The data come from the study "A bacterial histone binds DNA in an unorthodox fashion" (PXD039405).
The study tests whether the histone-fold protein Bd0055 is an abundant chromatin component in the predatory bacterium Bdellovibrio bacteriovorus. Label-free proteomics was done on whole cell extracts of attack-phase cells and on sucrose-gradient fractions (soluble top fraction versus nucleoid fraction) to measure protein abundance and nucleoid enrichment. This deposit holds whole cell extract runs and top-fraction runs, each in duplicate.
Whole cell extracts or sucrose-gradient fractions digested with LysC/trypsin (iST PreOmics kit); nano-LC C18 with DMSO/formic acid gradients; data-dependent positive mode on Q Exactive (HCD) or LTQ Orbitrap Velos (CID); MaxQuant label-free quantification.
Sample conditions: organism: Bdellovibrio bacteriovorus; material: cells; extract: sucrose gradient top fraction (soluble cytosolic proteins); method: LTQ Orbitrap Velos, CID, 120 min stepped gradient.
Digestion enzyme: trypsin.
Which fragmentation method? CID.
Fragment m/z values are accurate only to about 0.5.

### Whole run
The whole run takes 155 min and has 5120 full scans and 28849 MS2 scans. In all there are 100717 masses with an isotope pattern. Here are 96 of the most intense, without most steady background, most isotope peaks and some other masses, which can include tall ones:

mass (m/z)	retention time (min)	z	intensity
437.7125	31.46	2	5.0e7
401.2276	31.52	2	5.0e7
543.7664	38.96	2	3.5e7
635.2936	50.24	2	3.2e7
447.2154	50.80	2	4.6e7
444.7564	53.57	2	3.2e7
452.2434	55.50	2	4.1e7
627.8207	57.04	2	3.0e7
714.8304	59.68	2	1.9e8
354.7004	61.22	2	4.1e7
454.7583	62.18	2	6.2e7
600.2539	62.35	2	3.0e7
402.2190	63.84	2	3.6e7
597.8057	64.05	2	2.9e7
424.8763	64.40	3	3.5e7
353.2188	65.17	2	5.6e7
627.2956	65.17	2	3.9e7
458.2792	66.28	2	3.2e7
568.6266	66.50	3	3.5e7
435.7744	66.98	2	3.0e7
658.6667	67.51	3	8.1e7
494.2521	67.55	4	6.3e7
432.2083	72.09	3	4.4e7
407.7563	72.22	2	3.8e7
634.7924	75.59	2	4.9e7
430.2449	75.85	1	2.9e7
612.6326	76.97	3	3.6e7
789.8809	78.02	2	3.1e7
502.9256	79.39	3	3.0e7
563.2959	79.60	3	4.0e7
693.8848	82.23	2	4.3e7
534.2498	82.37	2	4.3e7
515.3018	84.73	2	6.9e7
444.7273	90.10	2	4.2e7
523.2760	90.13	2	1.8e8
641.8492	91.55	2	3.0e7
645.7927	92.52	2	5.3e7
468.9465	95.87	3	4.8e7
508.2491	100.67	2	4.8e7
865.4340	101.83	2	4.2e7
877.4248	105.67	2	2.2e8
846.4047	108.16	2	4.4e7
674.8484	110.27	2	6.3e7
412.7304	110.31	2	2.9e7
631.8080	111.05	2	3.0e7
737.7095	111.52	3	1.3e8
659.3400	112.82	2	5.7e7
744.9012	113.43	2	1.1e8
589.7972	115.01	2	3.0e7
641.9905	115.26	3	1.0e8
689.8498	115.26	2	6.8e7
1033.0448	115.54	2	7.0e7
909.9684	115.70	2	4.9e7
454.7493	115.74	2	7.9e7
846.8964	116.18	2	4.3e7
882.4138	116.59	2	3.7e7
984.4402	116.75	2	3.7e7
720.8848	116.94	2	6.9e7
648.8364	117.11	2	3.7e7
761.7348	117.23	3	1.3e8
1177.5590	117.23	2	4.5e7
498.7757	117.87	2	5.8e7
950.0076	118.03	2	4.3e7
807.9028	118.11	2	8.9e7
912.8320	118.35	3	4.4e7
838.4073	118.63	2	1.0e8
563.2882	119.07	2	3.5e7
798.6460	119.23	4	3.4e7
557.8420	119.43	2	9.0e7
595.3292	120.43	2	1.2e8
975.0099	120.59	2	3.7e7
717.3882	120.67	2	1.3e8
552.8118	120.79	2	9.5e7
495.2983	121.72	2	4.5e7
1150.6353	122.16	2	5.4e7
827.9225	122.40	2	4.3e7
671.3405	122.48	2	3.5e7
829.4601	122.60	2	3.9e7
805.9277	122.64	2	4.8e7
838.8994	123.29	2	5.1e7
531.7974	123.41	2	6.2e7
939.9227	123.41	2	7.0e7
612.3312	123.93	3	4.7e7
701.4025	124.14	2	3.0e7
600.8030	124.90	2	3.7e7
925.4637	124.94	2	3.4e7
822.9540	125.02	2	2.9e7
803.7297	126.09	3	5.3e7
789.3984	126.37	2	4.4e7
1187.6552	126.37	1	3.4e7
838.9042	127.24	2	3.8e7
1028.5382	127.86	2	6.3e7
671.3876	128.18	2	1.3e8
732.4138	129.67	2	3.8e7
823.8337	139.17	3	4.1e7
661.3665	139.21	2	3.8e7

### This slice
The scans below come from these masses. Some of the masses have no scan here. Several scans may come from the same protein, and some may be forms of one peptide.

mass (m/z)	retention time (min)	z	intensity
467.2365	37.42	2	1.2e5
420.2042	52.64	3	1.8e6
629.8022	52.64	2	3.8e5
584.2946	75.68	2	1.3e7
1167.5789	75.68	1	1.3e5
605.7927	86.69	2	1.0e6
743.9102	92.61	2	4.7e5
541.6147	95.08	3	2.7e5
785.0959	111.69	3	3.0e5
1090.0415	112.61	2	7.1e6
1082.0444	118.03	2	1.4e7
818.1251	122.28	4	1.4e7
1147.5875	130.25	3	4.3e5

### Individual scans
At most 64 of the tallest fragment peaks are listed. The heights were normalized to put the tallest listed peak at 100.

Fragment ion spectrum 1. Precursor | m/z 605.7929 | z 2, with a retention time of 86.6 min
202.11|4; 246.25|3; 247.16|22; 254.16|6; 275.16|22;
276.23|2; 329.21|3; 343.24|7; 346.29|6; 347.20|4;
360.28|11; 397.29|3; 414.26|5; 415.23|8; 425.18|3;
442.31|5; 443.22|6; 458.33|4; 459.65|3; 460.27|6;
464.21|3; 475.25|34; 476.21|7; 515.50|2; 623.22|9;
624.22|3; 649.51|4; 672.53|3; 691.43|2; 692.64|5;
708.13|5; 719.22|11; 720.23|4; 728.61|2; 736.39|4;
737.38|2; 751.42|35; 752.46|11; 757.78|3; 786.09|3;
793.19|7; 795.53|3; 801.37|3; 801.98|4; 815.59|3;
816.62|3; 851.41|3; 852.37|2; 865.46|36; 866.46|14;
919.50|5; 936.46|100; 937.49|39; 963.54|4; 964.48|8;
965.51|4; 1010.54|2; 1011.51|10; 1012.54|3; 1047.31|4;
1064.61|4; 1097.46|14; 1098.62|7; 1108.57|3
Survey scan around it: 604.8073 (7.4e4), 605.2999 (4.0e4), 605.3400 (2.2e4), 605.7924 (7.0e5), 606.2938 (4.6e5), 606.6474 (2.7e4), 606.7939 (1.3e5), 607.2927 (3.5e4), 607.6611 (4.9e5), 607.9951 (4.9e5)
Best candidate: MITNQTEM[+15.9949]VK
Confidence in the match: uncertain
Not ruled out: nothing close
Protein: Uncharacterized protein (Z0345, Q8X3M4, Escherichia coli), if the peptide is right
Ions assigned: 246.25 y2, 623.22 y5, 751.42 y6, 865.46 y7, 346.29 b3, 460.27 b4, 1064.61 b9, 442.31 b4-H2O, 443.22 b4-NH3, 801.37 b7-NH3, 624.22 y5 isotope, 752.46 y6 isotope, 866.46 y7 isotope

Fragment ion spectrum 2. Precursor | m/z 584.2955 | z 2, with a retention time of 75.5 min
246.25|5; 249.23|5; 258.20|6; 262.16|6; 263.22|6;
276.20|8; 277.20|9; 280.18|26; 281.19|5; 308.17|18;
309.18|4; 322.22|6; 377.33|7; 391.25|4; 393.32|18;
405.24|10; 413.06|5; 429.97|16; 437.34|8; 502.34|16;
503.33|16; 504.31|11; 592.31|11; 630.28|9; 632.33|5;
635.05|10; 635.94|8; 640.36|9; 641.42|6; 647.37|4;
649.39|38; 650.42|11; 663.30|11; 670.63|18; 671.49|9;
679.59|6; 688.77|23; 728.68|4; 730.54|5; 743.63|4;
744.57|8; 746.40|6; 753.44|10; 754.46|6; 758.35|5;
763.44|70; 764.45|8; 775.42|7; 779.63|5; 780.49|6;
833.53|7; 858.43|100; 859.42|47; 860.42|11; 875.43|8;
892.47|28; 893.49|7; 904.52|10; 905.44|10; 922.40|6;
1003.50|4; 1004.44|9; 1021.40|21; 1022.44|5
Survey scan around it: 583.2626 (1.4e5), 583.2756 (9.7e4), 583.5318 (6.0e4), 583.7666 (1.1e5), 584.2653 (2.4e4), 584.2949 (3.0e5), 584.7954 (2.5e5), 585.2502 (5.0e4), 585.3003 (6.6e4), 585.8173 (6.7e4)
Best candidate: AGFENGAQFVK
Confidence in the match: secure
Not ruled out: nothing close
Protein: Large ribosomal subunit protein uL3 (rplC, Q6MJ15)
Ions assigned: 246.25 y2, 393.32 y3, 592.31 y5, 649.39 y6, 763.44 y7, 892.47 y8, 276.20 b3, 405.24 b4, 647.37 b7, 775.42 b8, 922.40 b9, 1021.40 b10, 632.33 y6-NH3, 746.40 y7-NH3, 875.43 y8-NH3, 258.20 b3-H2O, 630.28 b7-NH3, 758.35 b8-NH3, 905.44 b9-NH3, 1003.50 b10-H2O, 1004.44 b10-NH3, 377.33 a4, 650.42 y6 isotope, 764.45 y7 isotope, 893.49 y8 isotope

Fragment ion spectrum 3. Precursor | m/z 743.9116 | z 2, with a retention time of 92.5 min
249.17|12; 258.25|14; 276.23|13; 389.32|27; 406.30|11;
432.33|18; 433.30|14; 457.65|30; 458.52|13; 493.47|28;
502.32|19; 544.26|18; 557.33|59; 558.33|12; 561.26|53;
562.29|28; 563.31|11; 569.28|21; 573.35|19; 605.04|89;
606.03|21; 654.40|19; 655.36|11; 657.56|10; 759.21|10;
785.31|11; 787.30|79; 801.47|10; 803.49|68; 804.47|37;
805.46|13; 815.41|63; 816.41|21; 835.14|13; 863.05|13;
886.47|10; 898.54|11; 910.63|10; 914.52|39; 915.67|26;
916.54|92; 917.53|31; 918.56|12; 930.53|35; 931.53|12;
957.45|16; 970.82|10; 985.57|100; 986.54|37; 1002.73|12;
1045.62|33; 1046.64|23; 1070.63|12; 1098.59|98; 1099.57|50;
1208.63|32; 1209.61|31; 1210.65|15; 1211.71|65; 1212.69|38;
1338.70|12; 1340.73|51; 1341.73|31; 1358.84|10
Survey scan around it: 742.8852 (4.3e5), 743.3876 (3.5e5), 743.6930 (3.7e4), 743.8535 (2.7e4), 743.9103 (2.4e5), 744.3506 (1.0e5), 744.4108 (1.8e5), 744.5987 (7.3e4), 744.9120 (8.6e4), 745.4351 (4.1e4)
Best candidate: RALTDEEVALLEK
Confidence in the match: secure
Not ruled out: nothing close
Protein: Bacterial transferase family protein (Bd2082, Q6MLD0)
Ions assigned: 276.23 y2, 389.32 y3, 502.32 y4, 573.35 y5, 801.47 y7, 930.53 y8, 1045.62 y9, 557.33 b5, 815.41 b7, 914.52 b8, 985.57 b9, 493.47 b9^2, 1098.59 b10, 1211.71 b11, 1340.73 b12, 258.25 y2-H2O, 654.40 y6-H2O, 886.47 a8, 1070.63 a10, 558.33 b5 isotope, 816.41 b7 isotope, 915.67 b8 isotope, 931.53 y8 isotope, 986.54 b9 isotope, 1046.64 y9 isotope, 1099.57 b10 isotope, 1212.69 b11 isotope, 1341.73 b12 isotope

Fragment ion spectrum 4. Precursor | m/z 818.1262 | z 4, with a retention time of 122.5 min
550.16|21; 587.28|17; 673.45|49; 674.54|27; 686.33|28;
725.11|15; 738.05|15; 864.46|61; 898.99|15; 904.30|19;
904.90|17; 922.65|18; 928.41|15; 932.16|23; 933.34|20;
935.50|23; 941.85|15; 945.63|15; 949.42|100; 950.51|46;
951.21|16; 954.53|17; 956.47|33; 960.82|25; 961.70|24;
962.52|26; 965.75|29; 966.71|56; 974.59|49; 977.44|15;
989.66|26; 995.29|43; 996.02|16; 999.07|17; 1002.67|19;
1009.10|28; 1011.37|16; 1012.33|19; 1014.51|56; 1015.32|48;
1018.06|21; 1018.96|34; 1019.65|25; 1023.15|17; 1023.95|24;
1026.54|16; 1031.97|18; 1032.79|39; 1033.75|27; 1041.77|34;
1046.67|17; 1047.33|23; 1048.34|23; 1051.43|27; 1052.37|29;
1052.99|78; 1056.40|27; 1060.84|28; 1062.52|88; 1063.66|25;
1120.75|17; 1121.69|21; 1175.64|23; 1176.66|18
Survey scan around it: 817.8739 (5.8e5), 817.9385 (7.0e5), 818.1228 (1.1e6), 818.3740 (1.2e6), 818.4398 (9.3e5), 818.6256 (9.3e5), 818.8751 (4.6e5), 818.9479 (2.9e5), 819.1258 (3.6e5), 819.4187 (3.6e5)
Best candidate: unknown

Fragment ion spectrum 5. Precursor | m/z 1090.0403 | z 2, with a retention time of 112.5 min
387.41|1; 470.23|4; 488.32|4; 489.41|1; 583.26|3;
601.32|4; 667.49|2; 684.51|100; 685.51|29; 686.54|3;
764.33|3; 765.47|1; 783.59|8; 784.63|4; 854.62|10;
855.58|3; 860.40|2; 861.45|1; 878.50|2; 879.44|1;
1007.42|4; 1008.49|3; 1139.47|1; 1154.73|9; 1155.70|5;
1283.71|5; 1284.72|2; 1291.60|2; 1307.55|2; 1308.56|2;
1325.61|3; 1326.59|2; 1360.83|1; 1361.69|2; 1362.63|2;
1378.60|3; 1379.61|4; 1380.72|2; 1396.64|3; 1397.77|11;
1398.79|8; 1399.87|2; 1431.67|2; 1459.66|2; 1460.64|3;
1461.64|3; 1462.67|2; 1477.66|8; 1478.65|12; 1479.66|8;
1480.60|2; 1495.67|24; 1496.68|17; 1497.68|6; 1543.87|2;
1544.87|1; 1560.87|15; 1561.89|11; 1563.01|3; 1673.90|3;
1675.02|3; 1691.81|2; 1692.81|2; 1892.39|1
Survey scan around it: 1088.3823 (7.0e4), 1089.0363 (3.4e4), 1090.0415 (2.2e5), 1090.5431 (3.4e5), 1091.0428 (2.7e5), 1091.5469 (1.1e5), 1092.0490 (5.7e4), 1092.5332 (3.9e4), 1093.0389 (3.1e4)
Best candidate: EGM[+15.9949]ATIYNENGEAVPVTVLR
Confidence in the match: secure
Not ruled out: nothing close
Protein: Large ribosomal subunit protein uL3 (rplC, Q6MJ15)
Ions assigned: 387.41 y3, 684.51 y6, 783.59 y7, 854.62 y8, 1154.73 y11, 1283.71 y12, 1397.77 y13, 1560.87 y14, 1325.61 b12, 1396.64 b13, 1495.67 b14, 1691.81 b16, 1543.87 y14-NH3, 601.32 b6-H2O, 764.33 b7-H2O, 1007.42 b9-H2O, 1307.55 b12-H2O, 1308.56 b12-NH3, 1378.60 b13-H2O, 1379.61 b13-NH3, 1477.66 b14-H2O, 1478.65 b14-NH3, 685.51 y6 isotope, 784.63 y7 isotope, 855.58 y8 isotope, 1155.70 y11 isotope, 1284.72 y12 isotope, 1326.59 b12 isotope, 1398.79 y13 isotope, 1479.66 b14-NH3 isotope, 1496.68 b14 isotope, 1544.87 y14-NH3 isotope, 1561.89 y14 isotope, 1692.81 b16 isotope

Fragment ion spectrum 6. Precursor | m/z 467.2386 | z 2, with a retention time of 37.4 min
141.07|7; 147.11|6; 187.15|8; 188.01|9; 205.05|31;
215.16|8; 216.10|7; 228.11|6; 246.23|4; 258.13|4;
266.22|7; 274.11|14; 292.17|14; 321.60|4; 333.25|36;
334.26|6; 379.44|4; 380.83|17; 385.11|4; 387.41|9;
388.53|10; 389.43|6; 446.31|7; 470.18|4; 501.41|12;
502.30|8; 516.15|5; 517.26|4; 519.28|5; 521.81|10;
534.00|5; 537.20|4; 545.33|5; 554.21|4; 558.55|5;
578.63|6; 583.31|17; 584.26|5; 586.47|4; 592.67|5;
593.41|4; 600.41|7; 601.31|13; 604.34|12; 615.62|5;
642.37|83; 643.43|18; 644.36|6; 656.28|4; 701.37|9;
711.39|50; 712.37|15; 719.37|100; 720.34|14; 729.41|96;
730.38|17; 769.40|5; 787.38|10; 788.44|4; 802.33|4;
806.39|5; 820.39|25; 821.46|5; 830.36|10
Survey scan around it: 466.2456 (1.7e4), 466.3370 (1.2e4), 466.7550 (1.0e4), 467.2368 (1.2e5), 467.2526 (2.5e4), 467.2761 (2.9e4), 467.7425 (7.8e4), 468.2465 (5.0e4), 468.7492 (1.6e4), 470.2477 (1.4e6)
Best candidate: GM[+15.9949]SPVIGEK
Confidence in the match: secure
Not ruled out: nothing close
Protein: Bacterial transferase family protein (Bd2082, Q6MLD0)
Ions assigned: 147.11 y1, 333.25 y3, 446.31 y4, 545.33 y5, 642.37 y6, 729.41 y7, 205.05 b2, 292.17 b3, 601.31 b6, 787.38 b8, 258.13 y2-H2O, 187.15 b2-H2O, 188.01 b2-NH3, 274.11 b3-H2O, 470.18 b5-H2O, 583.31 b6-H2O, 769.40 b8-H2O, 584.26 b6-H2O isotope, 643.43 y6 isotope, 730.38 y7 isotope, 788.44 b8 isotope

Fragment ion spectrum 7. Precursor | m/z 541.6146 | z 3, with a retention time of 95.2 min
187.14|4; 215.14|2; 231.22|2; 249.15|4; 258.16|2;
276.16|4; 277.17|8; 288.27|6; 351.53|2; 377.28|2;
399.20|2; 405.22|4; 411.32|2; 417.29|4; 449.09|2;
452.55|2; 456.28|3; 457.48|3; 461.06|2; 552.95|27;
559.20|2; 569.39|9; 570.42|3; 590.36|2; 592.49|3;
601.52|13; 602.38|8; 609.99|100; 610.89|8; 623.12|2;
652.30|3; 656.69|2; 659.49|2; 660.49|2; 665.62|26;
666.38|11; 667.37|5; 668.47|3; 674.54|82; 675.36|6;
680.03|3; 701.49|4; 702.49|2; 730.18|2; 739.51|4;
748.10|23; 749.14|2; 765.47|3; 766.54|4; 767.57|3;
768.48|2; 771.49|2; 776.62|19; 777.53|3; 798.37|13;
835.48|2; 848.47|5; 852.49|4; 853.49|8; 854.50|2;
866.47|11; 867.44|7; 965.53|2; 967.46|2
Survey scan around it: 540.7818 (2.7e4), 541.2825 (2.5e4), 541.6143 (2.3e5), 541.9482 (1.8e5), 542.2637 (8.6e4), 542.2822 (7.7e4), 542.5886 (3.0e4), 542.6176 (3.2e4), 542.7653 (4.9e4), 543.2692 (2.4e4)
Against scan 2, the neutral mass is about 455.25 Da heavier. Shared peaks include scan 2's b3 and b4. Shifted by that mass: that scan's y2 to 701.49 (y5 here), y3 to 848.47 (y6 here).
Best candidate: AGFENGAQFVK[+57.0215]ELR
Confidence in the match: probable
Not ruled out: nothing close
Protein: Large ribosomal subunit protein uL3 (rplC, Q6MJ15)
Ions assigned: 288.27 y2, 417.29 y3, 602.38 y4, 701.49 y5, 848.47 y6, 552.95 y9^2, 609.99 y10^2, 674.54 y11^2, 748.10 y12^2, 776.62 y13^2, 276.16 b3, 405.22 b4, 665.62 y11-H2O^2, 258.16 b3-H2O, 702.49 y5 isotope

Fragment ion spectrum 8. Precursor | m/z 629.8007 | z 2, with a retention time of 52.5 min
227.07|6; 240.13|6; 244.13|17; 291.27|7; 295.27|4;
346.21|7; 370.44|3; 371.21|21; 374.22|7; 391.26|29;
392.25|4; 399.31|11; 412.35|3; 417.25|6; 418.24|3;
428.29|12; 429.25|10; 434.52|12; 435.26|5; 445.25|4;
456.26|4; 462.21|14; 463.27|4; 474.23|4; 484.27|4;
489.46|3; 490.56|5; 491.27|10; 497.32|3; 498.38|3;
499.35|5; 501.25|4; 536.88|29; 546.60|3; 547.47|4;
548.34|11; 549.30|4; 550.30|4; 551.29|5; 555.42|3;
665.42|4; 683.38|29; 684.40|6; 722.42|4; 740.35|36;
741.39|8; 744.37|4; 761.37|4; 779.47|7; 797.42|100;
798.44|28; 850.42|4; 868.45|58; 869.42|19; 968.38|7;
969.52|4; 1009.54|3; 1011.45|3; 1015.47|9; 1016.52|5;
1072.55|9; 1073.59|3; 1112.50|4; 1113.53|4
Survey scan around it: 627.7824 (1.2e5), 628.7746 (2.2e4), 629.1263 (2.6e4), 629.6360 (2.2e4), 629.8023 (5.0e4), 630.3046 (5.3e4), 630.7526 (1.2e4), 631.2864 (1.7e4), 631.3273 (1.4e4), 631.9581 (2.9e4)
Best candidate: WGFAGGPASHGSK
Confidence in the match: secure
Not ruled out: nothing close
Protein: Large ribosomal subunit protein uL3 (rplC, Q6MJ15)
Ions assigned: 291.27 y3, 428.29 y4, 683.38 y7, 740.35 y8, 797.42 y9, 399.31 y9^2, 868.45 y10, 1015.47 y11, 1072.55 y12, 536.88 y12^2, 244.13 b2, 391.26 b3, 462.21 b4, 744.37 b8, 968.38 b10, 1112.50 b12, 497.32 y5-H2O, 665.42 y7-H2O, 722.42 y8-H2O, 779.47 y9-H2O, 850.42 y10-H2O, 501.25 b5-H2O, 491.27 a5, 392.25 b3 isotope, 463.27 b4 isotope, 684.40 y7 isotope, 741.39 y8 isotope, 798.44 y9 isotope, 869.42 y10 isotope, 969.52 b10 isotope, 1016.52 y11 isotope, 1073.59 y12 isotope

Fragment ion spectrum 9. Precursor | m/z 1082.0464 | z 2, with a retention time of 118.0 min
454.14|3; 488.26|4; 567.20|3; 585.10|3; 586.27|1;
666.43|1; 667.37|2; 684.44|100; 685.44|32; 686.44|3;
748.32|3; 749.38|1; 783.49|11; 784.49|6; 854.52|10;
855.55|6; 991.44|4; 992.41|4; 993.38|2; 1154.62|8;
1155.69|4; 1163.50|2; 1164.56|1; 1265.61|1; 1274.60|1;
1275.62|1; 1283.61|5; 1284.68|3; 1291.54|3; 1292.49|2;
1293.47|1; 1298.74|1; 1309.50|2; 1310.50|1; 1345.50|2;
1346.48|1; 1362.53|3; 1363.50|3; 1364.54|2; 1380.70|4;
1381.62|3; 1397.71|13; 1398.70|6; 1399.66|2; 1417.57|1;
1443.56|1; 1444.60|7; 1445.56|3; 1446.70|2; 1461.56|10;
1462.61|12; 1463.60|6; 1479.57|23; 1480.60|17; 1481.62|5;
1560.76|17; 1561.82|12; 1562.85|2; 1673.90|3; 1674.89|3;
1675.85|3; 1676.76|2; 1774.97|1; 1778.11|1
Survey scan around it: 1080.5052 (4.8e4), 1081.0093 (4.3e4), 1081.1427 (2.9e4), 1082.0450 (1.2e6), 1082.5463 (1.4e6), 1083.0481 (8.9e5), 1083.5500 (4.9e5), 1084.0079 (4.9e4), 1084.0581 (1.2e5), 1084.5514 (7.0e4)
Against scan 5, the neutral mass is about 15.99 Da lighter. Shared peaks include scan 5's y6, y7, y8, y11, y12, y13 and y14. Moved by the same mass: that scan's b12 to 1309.50, b14 to 1479.57.
Best candidate: EGMATIYNENGEAVPVTVLR
Confidence in the match: secure
Not ruled out: nothing close
Protein: Large ribosomal subunit protein uL3 (rplC, Q6MJ15)
Ions assigned: 488.26 y4, 684.44 y6, 783.49 y7, 854.52 y8, 1154.62 y11, 1283.61 y12, 1397.71 y13, 1560.76 y14, 1673.90 y15, 1309.50 b12, 1479.57 b14, 1265.61 y12-H2O, 1380.70 y13-NH3, 585.10 b6-H2O, 748.32 b7-H2O, 991.44 b9-H2O, 992.41 b9-NH3, 1291.54 b12-H2O, 1362.53 b13-H2O, 1363.50 b13-NH3, 1461.56 b14-H2O, 1462.61 b14-NH3, 586.27 b6-H2O isotope, 685.44 y6 isotope, 749.38 b7-H2O isotope, 784.49 y7 isotope, 855.55 y8 isotope, 993.38 b9-NH3 isotope, 1155.69 y11 isotope, 1284.68 y12 isotope, 1310.50 b12 isotope, 1364.54 b13-NH3 isotope, 1381.62 y13-NH3 isotope, 1398.70 y13 isotope, 1463.60 b14-NH3 isotope, 1480.60 b14 isotope, 1561.82 y14 isotope, 1674.89 y15 isotope

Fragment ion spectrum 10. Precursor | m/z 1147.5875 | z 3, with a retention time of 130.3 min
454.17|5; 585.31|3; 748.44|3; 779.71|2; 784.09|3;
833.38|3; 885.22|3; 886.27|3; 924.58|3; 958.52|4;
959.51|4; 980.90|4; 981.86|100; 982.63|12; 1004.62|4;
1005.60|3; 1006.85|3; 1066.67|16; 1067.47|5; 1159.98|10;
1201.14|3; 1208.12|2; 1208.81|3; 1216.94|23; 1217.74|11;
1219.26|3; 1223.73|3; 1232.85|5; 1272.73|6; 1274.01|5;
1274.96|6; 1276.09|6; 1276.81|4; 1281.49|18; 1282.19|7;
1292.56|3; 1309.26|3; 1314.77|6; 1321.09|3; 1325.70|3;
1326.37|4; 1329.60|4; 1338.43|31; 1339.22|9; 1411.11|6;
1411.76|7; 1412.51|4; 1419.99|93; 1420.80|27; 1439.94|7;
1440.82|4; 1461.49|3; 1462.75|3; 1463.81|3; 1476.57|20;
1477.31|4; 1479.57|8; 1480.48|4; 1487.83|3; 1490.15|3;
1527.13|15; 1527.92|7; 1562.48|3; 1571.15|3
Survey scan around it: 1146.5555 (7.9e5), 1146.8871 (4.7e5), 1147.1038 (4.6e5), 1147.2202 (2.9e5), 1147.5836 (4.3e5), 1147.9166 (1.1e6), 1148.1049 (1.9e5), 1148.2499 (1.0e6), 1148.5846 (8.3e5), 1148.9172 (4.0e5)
Best candidate: EGMATIYNENGEAVPVTVLRYEPWFVSQIK
Confidence in the match: probable
Not ruled out: nothing close
Protein: Large ribosomal subunit protein uL3 (rplC, Q6MJ15)
Ions assigned: 1004.62 y8, 981.86 y16^2, 1066.67 y18^2, 1159.98 y20^2, 1216.94 y21^2, 1338.43 y23^2, 1419.99 y24^2, 1476.57 y25^2, 1562.48 y27^2, 1479.57 b14, 1219.26 b22^2, 585.31 b6-H2O, 1292.56 b12-NH3, 1281.49 y22^2 or a12, 1527.13 y26^2 or b27^2, 1005.60 y8 isotope, 1480.48 b14 isotope

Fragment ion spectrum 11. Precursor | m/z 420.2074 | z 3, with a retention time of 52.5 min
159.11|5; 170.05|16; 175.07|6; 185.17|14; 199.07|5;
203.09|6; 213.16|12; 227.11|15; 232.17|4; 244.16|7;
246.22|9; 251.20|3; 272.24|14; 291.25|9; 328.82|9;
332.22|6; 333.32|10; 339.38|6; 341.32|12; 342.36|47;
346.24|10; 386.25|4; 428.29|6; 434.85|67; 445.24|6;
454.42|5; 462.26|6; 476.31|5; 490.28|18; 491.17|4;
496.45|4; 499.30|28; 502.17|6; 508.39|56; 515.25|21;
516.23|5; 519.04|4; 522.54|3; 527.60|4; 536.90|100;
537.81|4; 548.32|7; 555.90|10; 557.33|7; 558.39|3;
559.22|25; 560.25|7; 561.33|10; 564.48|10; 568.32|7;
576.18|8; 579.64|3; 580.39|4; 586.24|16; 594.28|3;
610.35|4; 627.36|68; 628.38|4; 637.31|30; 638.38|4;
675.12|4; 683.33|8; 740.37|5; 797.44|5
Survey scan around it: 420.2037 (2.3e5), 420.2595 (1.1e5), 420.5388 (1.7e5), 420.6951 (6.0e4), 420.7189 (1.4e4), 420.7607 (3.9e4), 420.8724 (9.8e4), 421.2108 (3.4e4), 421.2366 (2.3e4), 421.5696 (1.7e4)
The same neutral mass as scan 8, in a different charge state and at about the same time. Shared peaks include scan 8's b2, b4, y3, y4, y7, y8, y9 and y12^2.
Best candidate: WGFAGGPASHGSK
Confidence in the match: probable
Not ruled out: nothing close
Protein: Large ribosomal subunit protein uL3 (rplC, Q6MJ15)
Ions assigned: 291.25 y3, 428.29 y4, 515.25 y5, 586.24 y6, 683.33 y7, 342.36 y7^2, 740.37 y8, 797.44 y9, 434.85 y10^2, 508.39 y11^2, 536.90 y12^2, 244.16 b2, 462.26 b4, 576.18 b6, 499.30 y11-H2O^2, 333.32 y7-H2O^2 or y11-H2O^3, 516.23 y5 isotope

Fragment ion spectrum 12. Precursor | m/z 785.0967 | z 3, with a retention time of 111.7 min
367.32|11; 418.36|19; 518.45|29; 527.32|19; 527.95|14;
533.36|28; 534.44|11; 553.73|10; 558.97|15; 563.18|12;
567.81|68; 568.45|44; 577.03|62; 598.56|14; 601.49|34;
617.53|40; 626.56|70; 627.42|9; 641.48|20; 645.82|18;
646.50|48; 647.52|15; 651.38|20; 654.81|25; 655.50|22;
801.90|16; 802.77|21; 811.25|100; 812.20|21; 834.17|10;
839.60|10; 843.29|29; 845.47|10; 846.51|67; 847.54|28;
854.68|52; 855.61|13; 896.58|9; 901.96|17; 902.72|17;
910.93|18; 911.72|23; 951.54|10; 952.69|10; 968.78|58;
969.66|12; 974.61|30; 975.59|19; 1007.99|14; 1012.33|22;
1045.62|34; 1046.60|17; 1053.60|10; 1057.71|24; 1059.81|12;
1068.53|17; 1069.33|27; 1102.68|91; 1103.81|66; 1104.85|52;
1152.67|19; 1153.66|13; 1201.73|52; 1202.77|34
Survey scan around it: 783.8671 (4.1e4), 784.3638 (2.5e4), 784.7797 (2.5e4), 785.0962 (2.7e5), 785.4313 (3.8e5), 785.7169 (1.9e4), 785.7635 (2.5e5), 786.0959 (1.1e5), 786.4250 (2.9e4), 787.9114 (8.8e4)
Best candidate: ELRQAAPEGTVVGAQISIDSLAK
Confidence in the match: secure
Not ruled out: nothing close
Protein: Large ribosomal subunit protein uL3 (rplC, Q6MJ15)
Ions assigned: 418.36 y4, 533.36 y5, 646.50 y6, 367.32 y7^2, 846.51 y8, 974.61 y9, 1045.62 y10, 1102.68 y11, 1201.73 y12, 601.49 y12^2, 843.29 y17^2, 527.32 b4, 1053.60 b10, 1152.67 b11, 577.03 b11^2, 626.56 b12^2, 654.81 b13^2, 811.25 b16^2, 854.68 b17^2, 968.78 b19^2, 1012.33 b20^2, 1068.53 b21^2, 567.81 b11-H2O^2, 617.53 b12-H2O^2, 845.47 b17-H2O^2, 534.44 y5 isotope, 647.52 y6 isotope, 847.54 y8 isotope, 975.59 y9 isotope, 1046.60 y10 isotope, 1103.81 y11 isotope, 1153.66 b11 isotope, 1202.77 y12 isotope

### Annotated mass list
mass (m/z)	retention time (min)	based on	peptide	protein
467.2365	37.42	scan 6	GM[+15.9949]SPVIGEK	Bacterial transferase family protein (Q6MLD0)
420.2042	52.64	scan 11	WGFAGGPASHGSK	rplC
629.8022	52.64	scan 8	WGFAGGPASHGSK	rplC
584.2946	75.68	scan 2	AGFENGAQFVK	rplC
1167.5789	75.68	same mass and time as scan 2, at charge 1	AGFENGAQFVK	rplC
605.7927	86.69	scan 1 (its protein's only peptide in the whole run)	MITNQTEM[+15.9949]VK (only a guess)	Uncharacterized protein (Q8X3M4), if the peptide is right (rests on one peptide)
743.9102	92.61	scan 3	RALTDEEVALLEK	Bacterial transferase family protein (Q6MLD0)
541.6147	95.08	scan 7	AGFENGAQFVK[+57.0215]ELR	rplC
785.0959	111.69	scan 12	ELRQAAPEGTVVGAQISIDSLAK	rplC
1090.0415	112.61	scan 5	EGM[+15.9949]ATIYNENGEAVPVTVLR	rplC
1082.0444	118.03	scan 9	EGMATIYNENGEAVPVTVLR	rplC
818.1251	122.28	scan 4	unlabelled	-
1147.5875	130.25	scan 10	EGMATIYNENGEAVPVTVLRYEPWFVSQIK	rplC

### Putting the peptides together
- Scans 2, 5, 7, 8, 9, 10, 11 and 12: 6 peptides of Large ribosomal subunit protein uL3 (rplC, Q6MJ15). These scans cover residues 23-52, 85-118 and 140-152 of its 220 residues.
- Scans 3 and 6: 2 peptides of Bacterial transferase family protein (Bd2082, Q6MLD0). These scans cover residues 10-18 and 145-157 of its 169 residues.